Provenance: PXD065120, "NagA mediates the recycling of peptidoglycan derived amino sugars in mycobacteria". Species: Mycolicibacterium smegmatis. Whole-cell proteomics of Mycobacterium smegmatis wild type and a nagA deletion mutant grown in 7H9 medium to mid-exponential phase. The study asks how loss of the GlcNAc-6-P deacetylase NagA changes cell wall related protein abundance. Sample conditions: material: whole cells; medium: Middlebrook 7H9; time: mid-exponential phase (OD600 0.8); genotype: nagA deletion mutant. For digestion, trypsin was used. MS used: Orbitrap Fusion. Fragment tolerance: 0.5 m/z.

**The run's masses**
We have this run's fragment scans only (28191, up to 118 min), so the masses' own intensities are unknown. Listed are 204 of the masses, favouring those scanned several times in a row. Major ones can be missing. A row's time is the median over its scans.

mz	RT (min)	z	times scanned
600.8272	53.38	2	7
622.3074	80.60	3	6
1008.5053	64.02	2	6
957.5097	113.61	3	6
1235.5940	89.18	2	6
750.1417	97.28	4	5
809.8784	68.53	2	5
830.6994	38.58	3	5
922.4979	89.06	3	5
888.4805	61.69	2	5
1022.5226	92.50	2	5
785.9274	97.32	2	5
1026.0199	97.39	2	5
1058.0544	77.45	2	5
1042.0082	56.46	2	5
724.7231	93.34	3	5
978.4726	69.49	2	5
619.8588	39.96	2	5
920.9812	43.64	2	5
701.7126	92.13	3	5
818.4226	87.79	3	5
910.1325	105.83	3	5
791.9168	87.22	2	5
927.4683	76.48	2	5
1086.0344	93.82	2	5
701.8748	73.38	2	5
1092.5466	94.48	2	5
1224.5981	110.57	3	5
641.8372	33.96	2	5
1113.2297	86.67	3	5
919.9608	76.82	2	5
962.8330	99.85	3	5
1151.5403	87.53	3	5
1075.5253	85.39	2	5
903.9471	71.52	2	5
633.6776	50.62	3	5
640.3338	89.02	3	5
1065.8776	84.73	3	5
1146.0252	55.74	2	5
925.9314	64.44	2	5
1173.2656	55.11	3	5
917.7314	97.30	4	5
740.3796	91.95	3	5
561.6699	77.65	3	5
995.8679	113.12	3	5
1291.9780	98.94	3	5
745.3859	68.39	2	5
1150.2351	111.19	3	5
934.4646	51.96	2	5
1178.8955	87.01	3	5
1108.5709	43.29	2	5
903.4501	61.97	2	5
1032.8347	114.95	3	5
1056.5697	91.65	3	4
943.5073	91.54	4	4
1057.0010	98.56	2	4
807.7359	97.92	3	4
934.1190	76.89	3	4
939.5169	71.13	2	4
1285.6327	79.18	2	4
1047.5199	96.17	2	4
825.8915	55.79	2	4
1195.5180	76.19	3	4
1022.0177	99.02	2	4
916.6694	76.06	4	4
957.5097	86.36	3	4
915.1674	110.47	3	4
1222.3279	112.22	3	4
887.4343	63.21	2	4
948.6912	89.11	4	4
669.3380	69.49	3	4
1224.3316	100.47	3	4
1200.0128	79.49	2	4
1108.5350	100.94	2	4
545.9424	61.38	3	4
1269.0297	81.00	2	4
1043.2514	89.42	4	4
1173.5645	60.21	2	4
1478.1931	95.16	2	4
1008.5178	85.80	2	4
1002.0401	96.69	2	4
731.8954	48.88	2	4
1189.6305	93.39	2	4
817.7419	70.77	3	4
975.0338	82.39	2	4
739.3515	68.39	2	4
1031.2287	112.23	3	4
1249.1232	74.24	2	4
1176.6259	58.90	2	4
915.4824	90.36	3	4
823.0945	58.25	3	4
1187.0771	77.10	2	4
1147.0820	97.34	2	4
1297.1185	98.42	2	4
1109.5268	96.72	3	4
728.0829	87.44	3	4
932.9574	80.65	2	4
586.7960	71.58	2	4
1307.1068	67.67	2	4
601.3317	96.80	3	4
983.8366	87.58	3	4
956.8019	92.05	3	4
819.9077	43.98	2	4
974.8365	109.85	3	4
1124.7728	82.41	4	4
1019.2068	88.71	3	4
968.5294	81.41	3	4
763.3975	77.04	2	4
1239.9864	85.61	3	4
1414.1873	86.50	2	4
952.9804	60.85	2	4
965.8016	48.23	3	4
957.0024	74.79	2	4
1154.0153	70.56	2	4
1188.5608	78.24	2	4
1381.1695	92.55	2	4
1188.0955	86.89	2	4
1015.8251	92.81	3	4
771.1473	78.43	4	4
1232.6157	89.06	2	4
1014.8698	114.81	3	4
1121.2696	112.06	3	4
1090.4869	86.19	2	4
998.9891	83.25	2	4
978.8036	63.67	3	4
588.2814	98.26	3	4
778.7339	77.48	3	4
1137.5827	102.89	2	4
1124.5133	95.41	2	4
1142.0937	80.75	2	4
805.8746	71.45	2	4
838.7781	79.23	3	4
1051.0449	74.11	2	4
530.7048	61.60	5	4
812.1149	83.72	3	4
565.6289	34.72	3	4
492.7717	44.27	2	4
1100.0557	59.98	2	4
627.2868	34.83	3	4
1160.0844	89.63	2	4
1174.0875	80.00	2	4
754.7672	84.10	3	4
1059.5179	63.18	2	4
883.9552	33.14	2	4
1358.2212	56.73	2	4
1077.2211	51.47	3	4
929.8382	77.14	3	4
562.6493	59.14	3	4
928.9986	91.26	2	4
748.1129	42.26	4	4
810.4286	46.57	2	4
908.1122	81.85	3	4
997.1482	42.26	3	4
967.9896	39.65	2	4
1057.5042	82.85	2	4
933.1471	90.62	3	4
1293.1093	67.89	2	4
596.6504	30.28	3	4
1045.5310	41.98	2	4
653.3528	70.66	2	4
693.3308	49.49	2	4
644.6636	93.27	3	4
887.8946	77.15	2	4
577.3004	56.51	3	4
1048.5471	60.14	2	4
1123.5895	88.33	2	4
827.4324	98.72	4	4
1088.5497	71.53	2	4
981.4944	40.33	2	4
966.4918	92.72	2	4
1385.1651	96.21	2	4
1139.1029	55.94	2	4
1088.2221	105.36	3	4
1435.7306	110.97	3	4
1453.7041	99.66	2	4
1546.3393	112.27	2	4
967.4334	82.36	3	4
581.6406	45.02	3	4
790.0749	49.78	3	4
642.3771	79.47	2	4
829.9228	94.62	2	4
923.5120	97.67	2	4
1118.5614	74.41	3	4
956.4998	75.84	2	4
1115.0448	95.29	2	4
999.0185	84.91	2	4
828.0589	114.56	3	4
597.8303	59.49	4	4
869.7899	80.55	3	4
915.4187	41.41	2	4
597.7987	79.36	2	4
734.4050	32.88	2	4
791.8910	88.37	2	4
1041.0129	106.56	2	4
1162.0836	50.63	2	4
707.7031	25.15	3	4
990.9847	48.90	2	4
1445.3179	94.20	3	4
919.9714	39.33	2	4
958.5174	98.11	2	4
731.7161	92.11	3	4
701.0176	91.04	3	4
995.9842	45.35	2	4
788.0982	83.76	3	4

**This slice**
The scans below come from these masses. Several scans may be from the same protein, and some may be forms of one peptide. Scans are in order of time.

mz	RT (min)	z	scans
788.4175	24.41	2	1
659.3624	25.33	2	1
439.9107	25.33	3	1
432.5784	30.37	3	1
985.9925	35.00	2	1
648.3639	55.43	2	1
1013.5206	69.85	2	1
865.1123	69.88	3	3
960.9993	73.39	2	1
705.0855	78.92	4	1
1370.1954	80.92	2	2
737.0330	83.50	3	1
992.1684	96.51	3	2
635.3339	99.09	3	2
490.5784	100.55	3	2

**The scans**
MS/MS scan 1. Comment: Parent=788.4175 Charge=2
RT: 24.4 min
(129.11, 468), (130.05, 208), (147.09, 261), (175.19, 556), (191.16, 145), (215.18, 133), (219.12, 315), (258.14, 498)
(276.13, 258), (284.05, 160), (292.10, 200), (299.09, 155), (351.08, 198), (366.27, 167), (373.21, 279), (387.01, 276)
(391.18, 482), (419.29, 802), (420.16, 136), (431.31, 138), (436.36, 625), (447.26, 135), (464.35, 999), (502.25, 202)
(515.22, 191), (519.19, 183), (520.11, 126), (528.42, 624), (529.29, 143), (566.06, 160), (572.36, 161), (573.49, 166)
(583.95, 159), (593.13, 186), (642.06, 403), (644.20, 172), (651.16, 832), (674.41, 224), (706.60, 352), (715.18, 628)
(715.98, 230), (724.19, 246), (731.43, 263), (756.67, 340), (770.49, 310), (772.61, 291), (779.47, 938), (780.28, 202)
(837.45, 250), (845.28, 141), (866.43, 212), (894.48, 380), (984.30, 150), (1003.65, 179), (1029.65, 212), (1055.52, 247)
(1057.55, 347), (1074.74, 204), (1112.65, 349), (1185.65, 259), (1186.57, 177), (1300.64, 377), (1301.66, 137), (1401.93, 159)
Call: RGHIPLGYYKDEK (99%)
From: Medium/long-chain-fatty-acid--CoA/3-oxocholest-4-en-26-oate--CoA ligase (fadD19, A0R4Q2)
Explained peaks: 129.11 is a(1); 147.09 is y(1); 258.14 is y(2)-H2O; 276.13 is y(2); 351.08 is b(3); 366.27 is b(7) 2+; 373.21 is y(3)-H2O; 391.18 is y(3); 447.26 is b(4)-NH3; 464.35 is b(4); 502.25 is y(4)-NH3; 519.19 is y(4); 674.41 is b(6); 731.43 is b(7); 779.47 is precursor-H2O 2+; 845.28 is y(6); 894.48 is b(8); 1057.55 is b(9); 1112.65 is y(9); 1185.65 is b(10); 1186.57 is b(10) 13C; 1300.64 is b(11); 1301.66 is b(11) 13C

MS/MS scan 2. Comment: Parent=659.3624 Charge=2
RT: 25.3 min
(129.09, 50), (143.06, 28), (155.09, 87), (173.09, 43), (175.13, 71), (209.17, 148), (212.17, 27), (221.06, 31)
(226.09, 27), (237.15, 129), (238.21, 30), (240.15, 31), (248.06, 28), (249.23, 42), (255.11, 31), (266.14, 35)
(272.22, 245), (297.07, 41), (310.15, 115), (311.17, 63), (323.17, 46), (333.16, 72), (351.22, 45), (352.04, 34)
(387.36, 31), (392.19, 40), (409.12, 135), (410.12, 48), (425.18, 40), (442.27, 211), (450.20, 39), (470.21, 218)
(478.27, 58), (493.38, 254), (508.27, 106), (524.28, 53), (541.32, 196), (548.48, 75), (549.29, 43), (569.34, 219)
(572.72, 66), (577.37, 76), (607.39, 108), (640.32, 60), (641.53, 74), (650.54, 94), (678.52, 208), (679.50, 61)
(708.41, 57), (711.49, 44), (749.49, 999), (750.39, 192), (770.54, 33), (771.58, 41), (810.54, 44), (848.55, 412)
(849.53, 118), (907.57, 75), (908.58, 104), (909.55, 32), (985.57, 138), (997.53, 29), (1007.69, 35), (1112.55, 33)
Call: FGQHVAAVVHPR (99%)
From: Medium/long-chain-fatty-acid--CoA/3-oxocholest-4-en-26-oate--CoA ligase (fadD19, A0R4Q2)
Explained peaks: 175.13 is y(1); 255.11 is y(2)-NH3; 272.22 is y(2); 333.16 is b(3); 392.19 is y(3)-NH3; 409.12 is y(3); 410.12 is y(3) 13C; 442.27 is a(4); 470.21 is b(4); 493.38 is y(9) 2+; 508.27 is y(4); 541.32 is a(5); 569.34 is b(5); 607.39 is y(5); 640.32 is b(6); 650.54 is precursor-H2O 2+; 678.52 is y(6); 679.50 is y(6) 13C; 711.49 is b(7); 749.49 is y(7); 750.39 is y(7) 13C; 810.54 is b(8); 848.55 is y(8); 849.53 is y(8) 13C; 909.55 is b(9); 985.57 is y(9)

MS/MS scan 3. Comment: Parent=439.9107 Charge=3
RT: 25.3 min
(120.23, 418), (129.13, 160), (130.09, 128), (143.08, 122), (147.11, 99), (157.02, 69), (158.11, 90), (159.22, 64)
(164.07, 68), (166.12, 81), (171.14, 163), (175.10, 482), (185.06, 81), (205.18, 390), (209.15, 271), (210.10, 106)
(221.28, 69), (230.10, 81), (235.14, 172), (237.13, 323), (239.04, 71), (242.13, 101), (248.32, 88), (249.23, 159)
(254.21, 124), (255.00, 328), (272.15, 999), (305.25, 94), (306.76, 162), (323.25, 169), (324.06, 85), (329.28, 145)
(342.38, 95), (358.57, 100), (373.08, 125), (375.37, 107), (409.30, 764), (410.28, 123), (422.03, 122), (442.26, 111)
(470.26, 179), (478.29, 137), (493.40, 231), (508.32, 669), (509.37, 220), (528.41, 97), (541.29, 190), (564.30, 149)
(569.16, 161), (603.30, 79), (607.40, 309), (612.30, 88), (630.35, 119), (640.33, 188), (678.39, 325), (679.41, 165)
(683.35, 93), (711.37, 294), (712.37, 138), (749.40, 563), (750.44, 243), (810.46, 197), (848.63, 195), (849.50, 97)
The same neutral mass as scan 2, in a different charge state and at about the same time. The peaks in common include that scan's y(2), y(3), y(4), y(5), y(6), y(7), y(8) and y(9) 2+.
Call: FGQHVAAVVHPR (99%)
From: Medium/long-chain-fatty-acid--CoA/3-oxocholest-4-en-26-oate--CoA ligase (fadD19, A0R4Q2)
Explained peaks: 120.23 is Imm-F; 157.02 is y(1)-H2O; 158.11 is y(1)-NH3; 175.10 is y(1); 205.18 is b(2) or y(3) 2+; 254.21 is y(2)-H2O; 272.15 is y(2); 305.25 is a(3); 375.37 is y(7) 2+; 409.30 is y(3); 410.28 is y(3) 13C; 442.26 is a(4); 470.26 is b(4); 493.40 is y(9) 2+; 508.32 is y(4); 509.37 is y(4) 13C; 541.29 is a(5); 607.40 is y(5); 640.33 is b(6); 678.39 is y(6); 679.41 is y(6) 13C; 711.37 is b(7); 712.37 is b(7) 13C; 749.40 is y(7); 750.44 is y(7) 13C; 810.46 is b(8); 848.63 is y(8); 849.50 is y(8) 13C

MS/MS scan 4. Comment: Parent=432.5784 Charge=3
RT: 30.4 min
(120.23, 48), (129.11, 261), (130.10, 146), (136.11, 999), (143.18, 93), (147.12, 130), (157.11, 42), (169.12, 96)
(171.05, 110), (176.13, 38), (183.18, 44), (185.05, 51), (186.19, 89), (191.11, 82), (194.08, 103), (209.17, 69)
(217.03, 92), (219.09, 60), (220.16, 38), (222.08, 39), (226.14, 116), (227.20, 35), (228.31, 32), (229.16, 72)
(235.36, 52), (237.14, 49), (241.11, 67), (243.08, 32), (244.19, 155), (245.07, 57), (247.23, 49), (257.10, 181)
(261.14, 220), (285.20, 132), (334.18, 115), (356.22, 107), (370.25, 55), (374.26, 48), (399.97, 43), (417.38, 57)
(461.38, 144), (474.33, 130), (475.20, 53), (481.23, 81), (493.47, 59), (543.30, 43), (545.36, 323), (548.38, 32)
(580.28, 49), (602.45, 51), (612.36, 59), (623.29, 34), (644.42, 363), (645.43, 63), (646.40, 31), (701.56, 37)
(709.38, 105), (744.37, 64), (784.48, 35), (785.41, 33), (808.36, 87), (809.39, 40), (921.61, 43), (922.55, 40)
Call: VANVLPETPDIK (90%)
From: Medium/long-chain-fatty-acid--CoA/3-oxocholest-4-en-26-oate--CoA ligase (fadD19, A0R4Q2)
Explained peaks: 129.11 is y(1)-H2O; 143.18 is a(2) or b(3) 2+; 147.12 is y(1); 171.05 is b(2); 257.10 is a(3); 285.20 is b(3); 356.22 is a(4); 461.38 is b(9) 2+; 921.61 is b(9)

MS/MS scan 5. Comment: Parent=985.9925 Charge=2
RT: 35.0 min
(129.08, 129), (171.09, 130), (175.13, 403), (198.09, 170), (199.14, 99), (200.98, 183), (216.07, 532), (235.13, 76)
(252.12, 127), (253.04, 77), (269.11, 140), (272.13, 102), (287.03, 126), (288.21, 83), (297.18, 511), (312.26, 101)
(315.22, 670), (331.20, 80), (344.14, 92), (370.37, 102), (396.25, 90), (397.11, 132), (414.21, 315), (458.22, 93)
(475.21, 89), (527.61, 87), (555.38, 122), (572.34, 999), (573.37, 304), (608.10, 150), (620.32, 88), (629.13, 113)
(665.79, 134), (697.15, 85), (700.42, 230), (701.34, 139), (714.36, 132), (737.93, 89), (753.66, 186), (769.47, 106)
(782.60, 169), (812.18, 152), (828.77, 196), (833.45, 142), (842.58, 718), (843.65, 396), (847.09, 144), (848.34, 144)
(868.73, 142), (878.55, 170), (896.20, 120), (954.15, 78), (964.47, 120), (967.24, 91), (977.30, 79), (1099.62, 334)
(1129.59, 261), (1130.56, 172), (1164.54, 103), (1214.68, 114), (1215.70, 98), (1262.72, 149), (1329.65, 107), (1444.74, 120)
Call: NTVVLDDDGNEVKPGSGVR (99%)
From: Medium/long-chain-fatty-acid--CoA/3-oxocholest-4-en-26-oate--CoA ligase (fadD19, A0R4Q2)
Explained peaks: 175.13 is y(1); 198.09 is b(2)-H2O; 216.07 is b(2); 297.18 is b(3)-H2O; 315.22 is b(3); 331.20 is y(3); 396.25 is b(4)-H2O; 414.21 is b(4); 458.22 is y(5)-NH3; 475.21 is y(5); 555.38 is y(6)-NH3; 572.34 is y(6); 573.37 is y(6) 13C; 608.10 is y(12) 2+; 700.42 is y(7); 878.55 is y(17) 2+; 1099.62 is y(11); 1214.68 is y(12); 1215.70 is y(12) 13C; 1329.65 is y(13); 1444.74 is y(14)

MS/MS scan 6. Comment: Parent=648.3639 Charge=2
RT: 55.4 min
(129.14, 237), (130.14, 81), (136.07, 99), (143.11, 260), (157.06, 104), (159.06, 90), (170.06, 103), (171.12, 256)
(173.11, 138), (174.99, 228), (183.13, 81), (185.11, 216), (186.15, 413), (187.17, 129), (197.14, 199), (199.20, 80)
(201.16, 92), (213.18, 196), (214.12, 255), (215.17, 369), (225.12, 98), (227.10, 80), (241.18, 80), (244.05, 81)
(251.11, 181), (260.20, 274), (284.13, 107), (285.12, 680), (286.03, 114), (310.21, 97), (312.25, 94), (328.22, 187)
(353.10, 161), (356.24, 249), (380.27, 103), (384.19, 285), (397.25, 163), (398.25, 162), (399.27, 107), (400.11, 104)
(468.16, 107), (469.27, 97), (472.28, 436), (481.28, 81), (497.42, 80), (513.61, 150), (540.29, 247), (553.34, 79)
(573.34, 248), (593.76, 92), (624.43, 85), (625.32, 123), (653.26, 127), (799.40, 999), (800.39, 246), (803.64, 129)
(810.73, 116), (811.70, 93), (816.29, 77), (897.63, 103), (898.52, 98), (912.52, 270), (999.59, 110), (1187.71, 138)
Call: VANVLPETPDIK (99%)
From: Medium/long-chain-fatty-acid--CoA/3-oxocholest-4-en-26-oate--CoA ligase (fadD19, A0R4Q2)
Explained peaks: 129.14 is y(1)-H2O; 143.11 is a(2); 171.12 is b(2); 260.20 is y(2); 285.12 is b(3); 356.24 is a(4); 384.19 is b(4); 472.28 is y(4); 497.42 is b(5) or y(9)-H2O 2+; 573.34 is y(5); 799.40 is y(7); 800.39 is y(7) 13C; 912.52 is y(8)

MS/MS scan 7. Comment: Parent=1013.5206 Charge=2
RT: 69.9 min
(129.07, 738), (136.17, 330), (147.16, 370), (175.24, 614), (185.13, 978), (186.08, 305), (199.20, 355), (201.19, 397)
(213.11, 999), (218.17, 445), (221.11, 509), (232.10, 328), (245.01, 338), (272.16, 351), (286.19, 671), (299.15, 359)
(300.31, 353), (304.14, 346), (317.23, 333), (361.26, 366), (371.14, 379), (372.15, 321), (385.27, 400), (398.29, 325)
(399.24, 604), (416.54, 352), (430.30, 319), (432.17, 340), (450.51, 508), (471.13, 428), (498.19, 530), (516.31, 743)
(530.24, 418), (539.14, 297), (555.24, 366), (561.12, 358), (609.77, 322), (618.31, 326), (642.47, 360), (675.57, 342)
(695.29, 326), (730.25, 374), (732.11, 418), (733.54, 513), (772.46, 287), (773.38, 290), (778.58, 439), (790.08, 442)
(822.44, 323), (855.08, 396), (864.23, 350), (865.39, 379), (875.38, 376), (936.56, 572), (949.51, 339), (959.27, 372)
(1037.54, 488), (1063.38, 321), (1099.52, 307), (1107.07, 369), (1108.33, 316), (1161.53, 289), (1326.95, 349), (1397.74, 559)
Call: VITDSIGSSETGFGGTSIVAK (99%)
From: Medium/long-chain-fatty-acid--CoA/3-oxocholest-4-en-26-oate--CoA ligase (fadD19, A0R4Q2)
Explained peaks: 147.16 is y(1); 185.13 is a(2); 213.11 is b(2); 218.17 is y(2); 286.19 is a(3); 317.23 is y(3); 430.30 is y(4); 516.31 is b(5); 618.31 is y(6); 675.57 is y(7); 773.38 is b(8); 936.56 is y(10); 1037.54 is y(11); 1397.74 is y(15)

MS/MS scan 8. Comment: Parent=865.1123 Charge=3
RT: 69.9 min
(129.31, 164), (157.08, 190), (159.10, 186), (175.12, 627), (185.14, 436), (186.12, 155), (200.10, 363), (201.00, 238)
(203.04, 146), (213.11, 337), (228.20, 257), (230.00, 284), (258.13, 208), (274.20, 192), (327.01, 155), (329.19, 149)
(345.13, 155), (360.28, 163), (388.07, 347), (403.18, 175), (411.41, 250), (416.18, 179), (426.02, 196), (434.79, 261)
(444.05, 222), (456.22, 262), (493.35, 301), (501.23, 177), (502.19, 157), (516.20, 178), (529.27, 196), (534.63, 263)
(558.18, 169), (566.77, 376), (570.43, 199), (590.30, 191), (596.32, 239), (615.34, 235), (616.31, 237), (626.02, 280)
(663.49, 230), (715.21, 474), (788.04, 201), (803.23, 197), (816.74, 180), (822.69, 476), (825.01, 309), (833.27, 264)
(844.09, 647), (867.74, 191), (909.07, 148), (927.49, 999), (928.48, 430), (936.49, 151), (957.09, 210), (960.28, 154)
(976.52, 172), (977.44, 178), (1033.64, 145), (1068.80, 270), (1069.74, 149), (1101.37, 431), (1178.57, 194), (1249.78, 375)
Call: RGELPM(ox)SVVM(ox)VIANHPDLAEQVR (99%)
From: Formyltetrahydrofolate deformylase (purU, I7FIK2)
Explained peaks: 157.08 is y(1)-H2O; 175.12 is y(1); 274.20 is y(2); 456.22 is b(4); 493.35 is b(9) 2+; 566.77 is b(10) 2+; 616.31 is b(11) 2+ or y(11)-H2O 2+; 715.21 is y(6); 825.01 is b(15)-H2O 2+; 927.49 is y(8); 928.48 is y(8) 13C; 1178.57 is y(10); 1249.78 is y(11)

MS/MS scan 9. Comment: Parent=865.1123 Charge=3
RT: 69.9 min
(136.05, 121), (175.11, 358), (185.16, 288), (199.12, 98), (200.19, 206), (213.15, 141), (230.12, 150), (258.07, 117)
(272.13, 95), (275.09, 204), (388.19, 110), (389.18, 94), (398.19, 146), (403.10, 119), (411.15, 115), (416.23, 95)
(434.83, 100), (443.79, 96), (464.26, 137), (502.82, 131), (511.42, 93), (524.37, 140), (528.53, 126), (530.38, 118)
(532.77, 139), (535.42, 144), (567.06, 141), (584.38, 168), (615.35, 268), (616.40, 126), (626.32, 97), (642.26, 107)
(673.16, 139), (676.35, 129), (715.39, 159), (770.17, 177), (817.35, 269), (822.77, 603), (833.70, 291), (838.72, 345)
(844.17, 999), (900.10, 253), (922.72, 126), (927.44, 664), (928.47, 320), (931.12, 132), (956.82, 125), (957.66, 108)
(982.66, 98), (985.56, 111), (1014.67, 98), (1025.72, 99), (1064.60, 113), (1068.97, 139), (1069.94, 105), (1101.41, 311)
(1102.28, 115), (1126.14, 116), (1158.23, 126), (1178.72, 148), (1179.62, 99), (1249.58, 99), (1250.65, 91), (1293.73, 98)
Same precursor as scan 8 and at about the same time. The peaks in common include that scan's b(10) 2+, y(1), y(6), y(8), y(10) and y(11).
Call: RGELPM(ox)SVVM(ox)VIANHPDLAEQVR (99%)
From: Formyltetrahydrofolate deformylase (purU, I7FIK2)
Explained peaks: 175.11 is y(1); 443.79 is b(8) 2+; 464.26 is y(8) 2+; 532.77 is y(9) 2+; 567.06 is b(10) 2+; 584.38 is y(5)-H2O; 673.16 is b(12) 2+ or y(12)-H2O 2+; 715.39 is y(6); 927.44 is y(8); 928.47 is y(8) 13C; 931.12 is b(17)-H2O 2+; 985.56 is b(9); 1064.60 is y(9); 1126.14 is y(20) 2+; 1178.72 is y(10); 1179.62 is y(10) 13C; 1249.58 is y(11); 1250.65 is y(11) 13C

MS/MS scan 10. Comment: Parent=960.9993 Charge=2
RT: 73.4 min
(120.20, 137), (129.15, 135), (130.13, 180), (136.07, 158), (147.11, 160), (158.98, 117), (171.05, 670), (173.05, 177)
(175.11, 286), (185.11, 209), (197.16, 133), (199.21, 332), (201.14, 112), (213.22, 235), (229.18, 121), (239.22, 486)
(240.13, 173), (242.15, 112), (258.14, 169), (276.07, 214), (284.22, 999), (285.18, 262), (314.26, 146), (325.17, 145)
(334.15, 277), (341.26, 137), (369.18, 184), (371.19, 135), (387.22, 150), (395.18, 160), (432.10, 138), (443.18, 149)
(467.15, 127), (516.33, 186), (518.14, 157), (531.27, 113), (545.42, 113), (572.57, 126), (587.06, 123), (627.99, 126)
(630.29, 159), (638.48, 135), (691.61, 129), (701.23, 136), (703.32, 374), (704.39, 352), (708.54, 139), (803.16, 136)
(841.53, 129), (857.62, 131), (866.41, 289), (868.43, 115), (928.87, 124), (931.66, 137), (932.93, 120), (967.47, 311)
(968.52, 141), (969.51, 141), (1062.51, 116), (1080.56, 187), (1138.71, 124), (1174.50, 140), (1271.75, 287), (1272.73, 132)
Call: VALISGGDQLTYGQLEEK (99%)
From: Medium/long-chain-fatty-acid--CoA/3-oxocholest-4-en-26-oate--CoA ligase (fadD19, A0R4Q2)
Explained peaks: 129.15 is y(1)-H2O; 136.07 is Imm-Y; 147.11 is y(1); 171.05 is b(2); 258.14 is y(2)-H2O; 276.07 is y(2); 284.22 is b(3); 369.18 is a(4); 387.22 is y(3)-H2O; 518.14 is y(4); 703.32 is y(6); 841.53 is b(9); 866.41 is y(7); 967.47 is y(8); 968.52 is y(8) 13C; 1062.51 is y(9)-H2O; 1080.56 is y(9)

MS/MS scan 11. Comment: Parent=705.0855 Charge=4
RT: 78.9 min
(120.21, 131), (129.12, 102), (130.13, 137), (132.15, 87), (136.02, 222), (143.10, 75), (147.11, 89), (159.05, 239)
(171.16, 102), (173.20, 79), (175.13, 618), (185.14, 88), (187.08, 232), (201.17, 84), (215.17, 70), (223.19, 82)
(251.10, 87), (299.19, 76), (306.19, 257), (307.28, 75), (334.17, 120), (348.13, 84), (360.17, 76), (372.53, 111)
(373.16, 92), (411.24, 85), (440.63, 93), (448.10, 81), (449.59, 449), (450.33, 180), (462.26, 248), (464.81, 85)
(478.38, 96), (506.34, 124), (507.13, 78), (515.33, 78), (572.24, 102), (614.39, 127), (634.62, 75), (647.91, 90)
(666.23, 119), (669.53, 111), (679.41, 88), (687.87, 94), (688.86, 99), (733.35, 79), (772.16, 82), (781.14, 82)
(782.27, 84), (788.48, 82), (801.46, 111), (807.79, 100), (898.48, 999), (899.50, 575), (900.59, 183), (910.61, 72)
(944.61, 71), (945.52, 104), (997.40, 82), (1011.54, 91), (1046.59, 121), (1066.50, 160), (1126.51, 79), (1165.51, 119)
Call: FWGDENRPAWAETM(ox)VIPGHEFVGR (90%)
From: Erythritol/L-threitol dehydrogenase (eltD, A0QXD8)
Explained peaks: 159.05 is Imm-W; 175.13 is y(1); 215.17 is y(2)-NH3; 306.19 is a(2); 334.17 is b(2); 373.16 is b(3)-H2O; 449.59 is y(8) 2+; 478.38 is y(4); 506.34 is y(9) 2+ or b(4); 801.46 is y(7); 898.48 is y(8); 899.50 is y(8) 13C; 1011.54 is y(9)

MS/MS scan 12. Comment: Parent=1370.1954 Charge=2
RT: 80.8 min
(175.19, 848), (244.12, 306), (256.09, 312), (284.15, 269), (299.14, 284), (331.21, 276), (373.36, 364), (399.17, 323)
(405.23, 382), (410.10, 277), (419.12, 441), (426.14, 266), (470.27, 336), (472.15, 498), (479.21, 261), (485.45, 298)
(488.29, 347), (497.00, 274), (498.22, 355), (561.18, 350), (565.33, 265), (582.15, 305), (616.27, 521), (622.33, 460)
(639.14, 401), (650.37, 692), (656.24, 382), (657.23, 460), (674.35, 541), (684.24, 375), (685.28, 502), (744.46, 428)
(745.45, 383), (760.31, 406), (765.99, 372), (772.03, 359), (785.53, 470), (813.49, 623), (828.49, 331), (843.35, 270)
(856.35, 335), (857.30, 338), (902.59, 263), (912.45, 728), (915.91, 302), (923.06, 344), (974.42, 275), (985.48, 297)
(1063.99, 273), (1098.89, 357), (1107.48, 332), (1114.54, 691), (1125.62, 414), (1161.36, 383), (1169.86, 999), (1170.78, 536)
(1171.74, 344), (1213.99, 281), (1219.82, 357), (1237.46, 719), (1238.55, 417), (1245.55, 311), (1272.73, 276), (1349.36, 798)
Call: LVGATAHYVTEDLDEGPIIEQDVVR (90%)
From: Formyltetrahydrofolate deformylase (purU, I7FIK2)
Explained peaks: 175.19 is y(1); 256.09 is y(2)-H2O; 373.36 is y(3); 485.45 is a(6); 488.29 is y(4); 616.27 is y(5); 650.37 is b(7); 685.28 is y(12) 2+; 813.49 is b(8); 912.45 is b(9); 985.48 is a(10); 1125.62 is y(10)

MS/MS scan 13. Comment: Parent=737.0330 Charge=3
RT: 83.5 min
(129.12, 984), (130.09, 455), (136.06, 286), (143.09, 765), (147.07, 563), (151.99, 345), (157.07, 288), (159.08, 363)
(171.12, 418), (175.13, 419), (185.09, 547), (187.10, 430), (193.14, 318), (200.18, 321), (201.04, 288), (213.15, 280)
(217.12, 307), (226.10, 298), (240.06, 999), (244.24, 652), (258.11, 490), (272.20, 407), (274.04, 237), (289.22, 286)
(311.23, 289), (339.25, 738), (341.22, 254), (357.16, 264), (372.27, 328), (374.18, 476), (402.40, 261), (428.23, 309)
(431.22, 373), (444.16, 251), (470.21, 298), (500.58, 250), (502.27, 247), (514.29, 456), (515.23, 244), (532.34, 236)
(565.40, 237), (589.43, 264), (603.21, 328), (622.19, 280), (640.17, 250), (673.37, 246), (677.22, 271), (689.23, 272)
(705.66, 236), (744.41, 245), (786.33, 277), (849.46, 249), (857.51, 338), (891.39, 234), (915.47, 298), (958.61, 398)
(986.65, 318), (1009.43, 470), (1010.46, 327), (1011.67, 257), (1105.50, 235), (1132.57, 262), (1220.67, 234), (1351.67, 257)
Call: EQVAGPFEMDFTLTEAAKPK (99%)
From: Formyltetrahydrofolate deformylase (purU, I7FIK2)
Explained peaks: 129.12 is y(1)-H2O; 147.07 is y(1); 226.10 is y(2)-H2O; 240.06 is b(2)-H2O; 244.24 is y(2); 258.11 is b(2); 357.16 is b(3); 372.27 is y(3); 428.23 is b(4); 514.29 is y(5); 677.22 is b(12) 2+; 744.41 is y(7); 857.51 is y(8); 891.39 is y(16) 2+; 958.61 is y(9); 1105.50 is y(10); 1220.67 is y(11); 1351.67 is y(12)

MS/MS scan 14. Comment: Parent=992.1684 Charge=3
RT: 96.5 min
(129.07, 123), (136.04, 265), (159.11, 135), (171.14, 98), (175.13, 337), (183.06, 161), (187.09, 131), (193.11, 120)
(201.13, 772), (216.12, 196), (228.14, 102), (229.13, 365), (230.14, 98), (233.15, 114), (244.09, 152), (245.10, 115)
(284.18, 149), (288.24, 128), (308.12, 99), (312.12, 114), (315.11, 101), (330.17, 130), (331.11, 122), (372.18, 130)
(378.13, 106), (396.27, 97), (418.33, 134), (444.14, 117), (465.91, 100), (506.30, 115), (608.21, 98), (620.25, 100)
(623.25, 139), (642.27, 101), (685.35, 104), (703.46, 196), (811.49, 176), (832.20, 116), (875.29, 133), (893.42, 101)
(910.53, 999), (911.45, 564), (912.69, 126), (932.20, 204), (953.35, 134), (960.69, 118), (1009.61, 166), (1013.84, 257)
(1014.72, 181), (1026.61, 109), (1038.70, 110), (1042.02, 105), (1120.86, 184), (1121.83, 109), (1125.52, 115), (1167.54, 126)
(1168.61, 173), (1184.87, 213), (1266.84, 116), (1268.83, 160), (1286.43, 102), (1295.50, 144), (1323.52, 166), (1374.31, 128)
Call: DLTGGYGADVYIEGTGHTSAVPQGLNLLR (99%)
From: Erythritol/L-threitol dehydrogenase (eltD, A0QXD8)
Explained peaks: 136.04 is Imm-Y; 175.13 is y(1); 201.13 is a(2); 229.13 is b(2); 288.24 is y(2); 312.12 is b(3)-H2O; 330.17 is b(3); 444.14 is b(5); 685.35 is y(6); 910.53 is y(8); 911.45 is y(8) 13C; 932.20 is y(18) 2+; 1009.61 is y(9); 1013.84 is y(19) 2+; 1120.86 is y(21) 2+; 1167.54 is y(11); 1184.87 is y(23) 2+; 1268.83 is y(12); 1323.52 is y(26) 2+

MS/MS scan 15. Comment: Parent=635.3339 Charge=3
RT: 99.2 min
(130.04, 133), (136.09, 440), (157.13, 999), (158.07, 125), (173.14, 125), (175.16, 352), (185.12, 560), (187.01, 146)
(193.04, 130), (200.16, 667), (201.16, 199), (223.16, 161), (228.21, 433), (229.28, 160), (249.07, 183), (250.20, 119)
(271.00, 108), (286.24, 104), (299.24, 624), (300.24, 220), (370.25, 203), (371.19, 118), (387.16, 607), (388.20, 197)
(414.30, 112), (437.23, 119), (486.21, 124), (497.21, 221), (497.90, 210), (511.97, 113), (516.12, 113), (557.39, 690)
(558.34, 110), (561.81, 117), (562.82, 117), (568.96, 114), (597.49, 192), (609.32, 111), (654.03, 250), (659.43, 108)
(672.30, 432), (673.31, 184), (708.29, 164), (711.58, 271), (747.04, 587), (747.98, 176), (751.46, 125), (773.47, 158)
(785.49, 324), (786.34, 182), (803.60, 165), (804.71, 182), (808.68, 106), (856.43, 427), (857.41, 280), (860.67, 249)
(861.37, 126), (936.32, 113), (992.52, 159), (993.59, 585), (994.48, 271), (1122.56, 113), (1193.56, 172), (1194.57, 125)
Call: ALNIADLAEHAIDAVPDR (99%)
From: Medium/long-chain-fatty-acid--CoA/3-oxocholest-4-en-26-oate--CoA ligase (fadD19, A0R4Q2)
Explained peaks: 157.13 is a(2) or y(1)-H2O; 175.16 is y(1); 185.12 is b(2); 299.24 is b(3); 370.25 is y(3)-NH3; 387.16 is y(3); 388.20 is y(3) 13C; 486.21 is y(4); 497.21 is y(9) 2+; 557.39 is y(5); 558.34 is y(5) 13C; 561.81 is y(10) 2+; 597.49 is y(11) 2+; 654.03 is y(12) 2+; 672.30 is y(6); 673.31 is y(6) 13C; 711.58 is y(13) 2+ or b(7); 747.04 is y(14) 2+; 785.49 is y(7); 786.34 is y(7) 13C; 803.60 is y(15) 2+; 856.43 is y(8); 857.41 is y(8) 13C; 860.67 is y(16) 2+; 993.59 is y(9); 994.48 is y(9) 13C; 1122.56 is y(10); 1193.56 is y(11); 1194.57 is y(11) 13C

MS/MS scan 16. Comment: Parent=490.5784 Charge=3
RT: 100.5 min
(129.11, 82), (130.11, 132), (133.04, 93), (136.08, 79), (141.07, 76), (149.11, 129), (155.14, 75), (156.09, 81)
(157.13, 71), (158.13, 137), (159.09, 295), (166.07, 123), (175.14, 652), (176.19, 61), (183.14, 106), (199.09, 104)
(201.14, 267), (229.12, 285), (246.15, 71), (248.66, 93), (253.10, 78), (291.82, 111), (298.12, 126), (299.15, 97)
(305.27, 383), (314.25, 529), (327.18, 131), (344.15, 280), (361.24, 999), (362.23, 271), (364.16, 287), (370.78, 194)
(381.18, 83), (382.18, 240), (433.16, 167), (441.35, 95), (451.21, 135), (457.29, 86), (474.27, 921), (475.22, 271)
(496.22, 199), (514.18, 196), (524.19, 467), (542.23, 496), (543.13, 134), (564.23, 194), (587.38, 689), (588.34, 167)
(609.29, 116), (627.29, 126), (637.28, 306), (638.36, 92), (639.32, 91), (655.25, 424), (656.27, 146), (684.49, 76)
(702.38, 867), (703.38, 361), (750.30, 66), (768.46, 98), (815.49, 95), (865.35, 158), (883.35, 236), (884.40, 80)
Call: EDHC(cam)LLDLLWR (99%)
From: Formyltetrahydrofolate deformylase (purU, I7FIK2)
Explained peaks: 158.13 is y(1)-NH3; 159.09 is Imm-W; 175.14 is y(1); 344.15 is y(2)-NH3; 361.24 is y(2); 362.23 is y(2) 13C; 364.16 is b(3)-H2O; 382.18 is b(3); 433.16 is b(7)-H2O 2+; 457.29 is y(3)-NH3; 474.27 is y(3); 475.22 is y(3) 13C; 514.18 is a(4); 524.19 is b(4)-H2O; 542.23 is b(4); 543.13 is b(4) 13C; 587.38 is y(4); 588.34 is y(4) 13C; 637.28 is b(5)-H2O; 638.36 is b(5)-H2O 13C; 655.25 is b(5); 656.27 is b(5) 13C; 684.49 is y(5)-H2O; 702.38 is y(5); 703.38 is y(5) 13C; 750.30 is b(6)-H2O; 768.46 is b(6); 815.49 is y(6); 865.35 is b(7)-H2O; 883.35 is b(7); 884.40 is b(7) 13C

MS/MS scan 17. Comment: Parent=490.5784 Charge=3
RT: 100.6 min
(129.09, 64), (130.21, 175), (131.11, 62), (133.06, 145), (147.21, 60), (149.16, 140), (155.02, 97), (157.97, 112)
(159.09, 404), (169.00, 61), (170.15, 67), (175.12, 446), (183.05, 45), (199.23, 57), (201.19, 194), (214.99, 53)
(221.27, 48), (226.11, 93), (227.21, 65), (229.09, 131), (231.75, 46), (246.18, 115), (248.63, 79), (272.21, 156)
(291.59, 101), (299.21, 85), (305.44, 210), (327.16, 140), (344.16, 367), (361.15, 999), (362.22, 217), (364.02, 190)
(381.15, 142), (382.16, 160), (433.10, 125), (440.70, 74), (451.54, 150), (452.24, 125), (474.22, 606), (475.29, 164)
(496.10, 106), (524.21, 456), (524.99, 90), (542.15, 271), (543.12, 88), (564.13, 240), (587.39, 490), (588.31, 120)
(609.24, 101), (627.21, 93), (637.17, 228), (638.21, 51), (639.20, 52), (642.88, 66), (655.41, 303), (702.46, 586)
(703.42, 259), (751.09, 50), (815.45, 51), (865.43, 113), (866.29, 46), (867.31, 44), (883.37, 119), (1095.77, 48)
The same precursor as scan 16 and at about the same time. Shared peaks include scan 16's b(5), b(7), y(1), y(2), y(3), y(4), y(5) and y(6).
Call: EDHC(cam)LLDLLWR (99%)
From: Formyltetrahydrofolate deformylase (purU, I7FIK2)
Explained peaks: 159.09 is Imm-W; 175.12 is y(1); 344.16 is y(2)-NH3; 361.15 is y(2); 362.22 is y(2) 13C; 382.16 is b(3); 474.22 is y(3); 475.29 is y(3) 13C; 524.21 is b(4)-H2O; 542.15 is b(4); 543.12 is b(4) 13C; 587.39 is y(4); 588.31 is y(4) 13C; 655.41 is b(5); 702.46 is y(5); 703.42 is y(5) 13C; 815.45 is y(6); 883.37 is b(7)

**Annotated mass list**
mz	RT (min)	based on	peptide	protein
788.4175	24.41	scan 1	RGHIPLGYYKDEK	fadD19
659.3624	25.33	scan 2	FGQHVAAVVHPR	fadD19
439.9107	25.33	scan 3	FGQHVAAVVHPR	fadD19
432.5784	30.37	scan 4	VANVLPETPDIK	fadD19
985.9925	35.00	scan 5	NTVVLDDDGNEVKPGSGVR	fadD19
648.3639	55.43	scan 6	VANVLPETPDIK	fadD19
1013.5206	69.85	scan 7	VITDSIGSSETGFGGTSIVAK	fadD19
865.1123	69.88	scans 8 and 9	RGELPM(ox)SVVM(ox)VIANHPDLAEQVR	purU
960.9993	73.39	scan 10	VALISGGDQLTYGQLEEK	fadD19
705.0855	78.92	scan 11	FWGDENRPAWAETM(ox)VIPGHEFVGR	eltD
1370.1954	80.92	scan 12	LVGATAHYVTEDLDEGPIIEQDVVR	purU
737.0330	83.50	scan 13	EQVAGPFEMDFTLTEAAKPK	purU
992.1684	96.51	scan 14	DLTGGYGADVYIEGTGHTSAVPQGLNLLR	eltD
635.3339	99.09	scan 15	ALNIADLAEHAIDAVPDR	fadD19
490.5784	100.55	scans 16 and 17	EDHC(cam)LLDLLWR	purU

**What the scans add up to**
- Scans 1, 2, 3, 4, 5, 6, 7, 10 and 15: 7 peptides of Medium/long-chain-fatty-acid--CoA/3-oxocholest-4-en-26-oate--CoA ligase (fadD19, A0R4Q2). These scans cover residues 2-37, 114-125, 327-347, 362-380, 386-398 and 472-483 of its 551 residues.
- Scans 8, 9, 12, 13, 16 and 17: 4 peptides of Formyltetrahydrofolate deformylase (purU, I7FIK2). These scans cover residues 130-149, 158-168, 171-193 and 275-299 of its 343 residues.
- Scans 11 and 14: 2 peptides of Erythritol/L-threitol dehydrogenase (eltD, A0QXD8). These scans cover residues 58-81 and 246-274 of its 362 residues.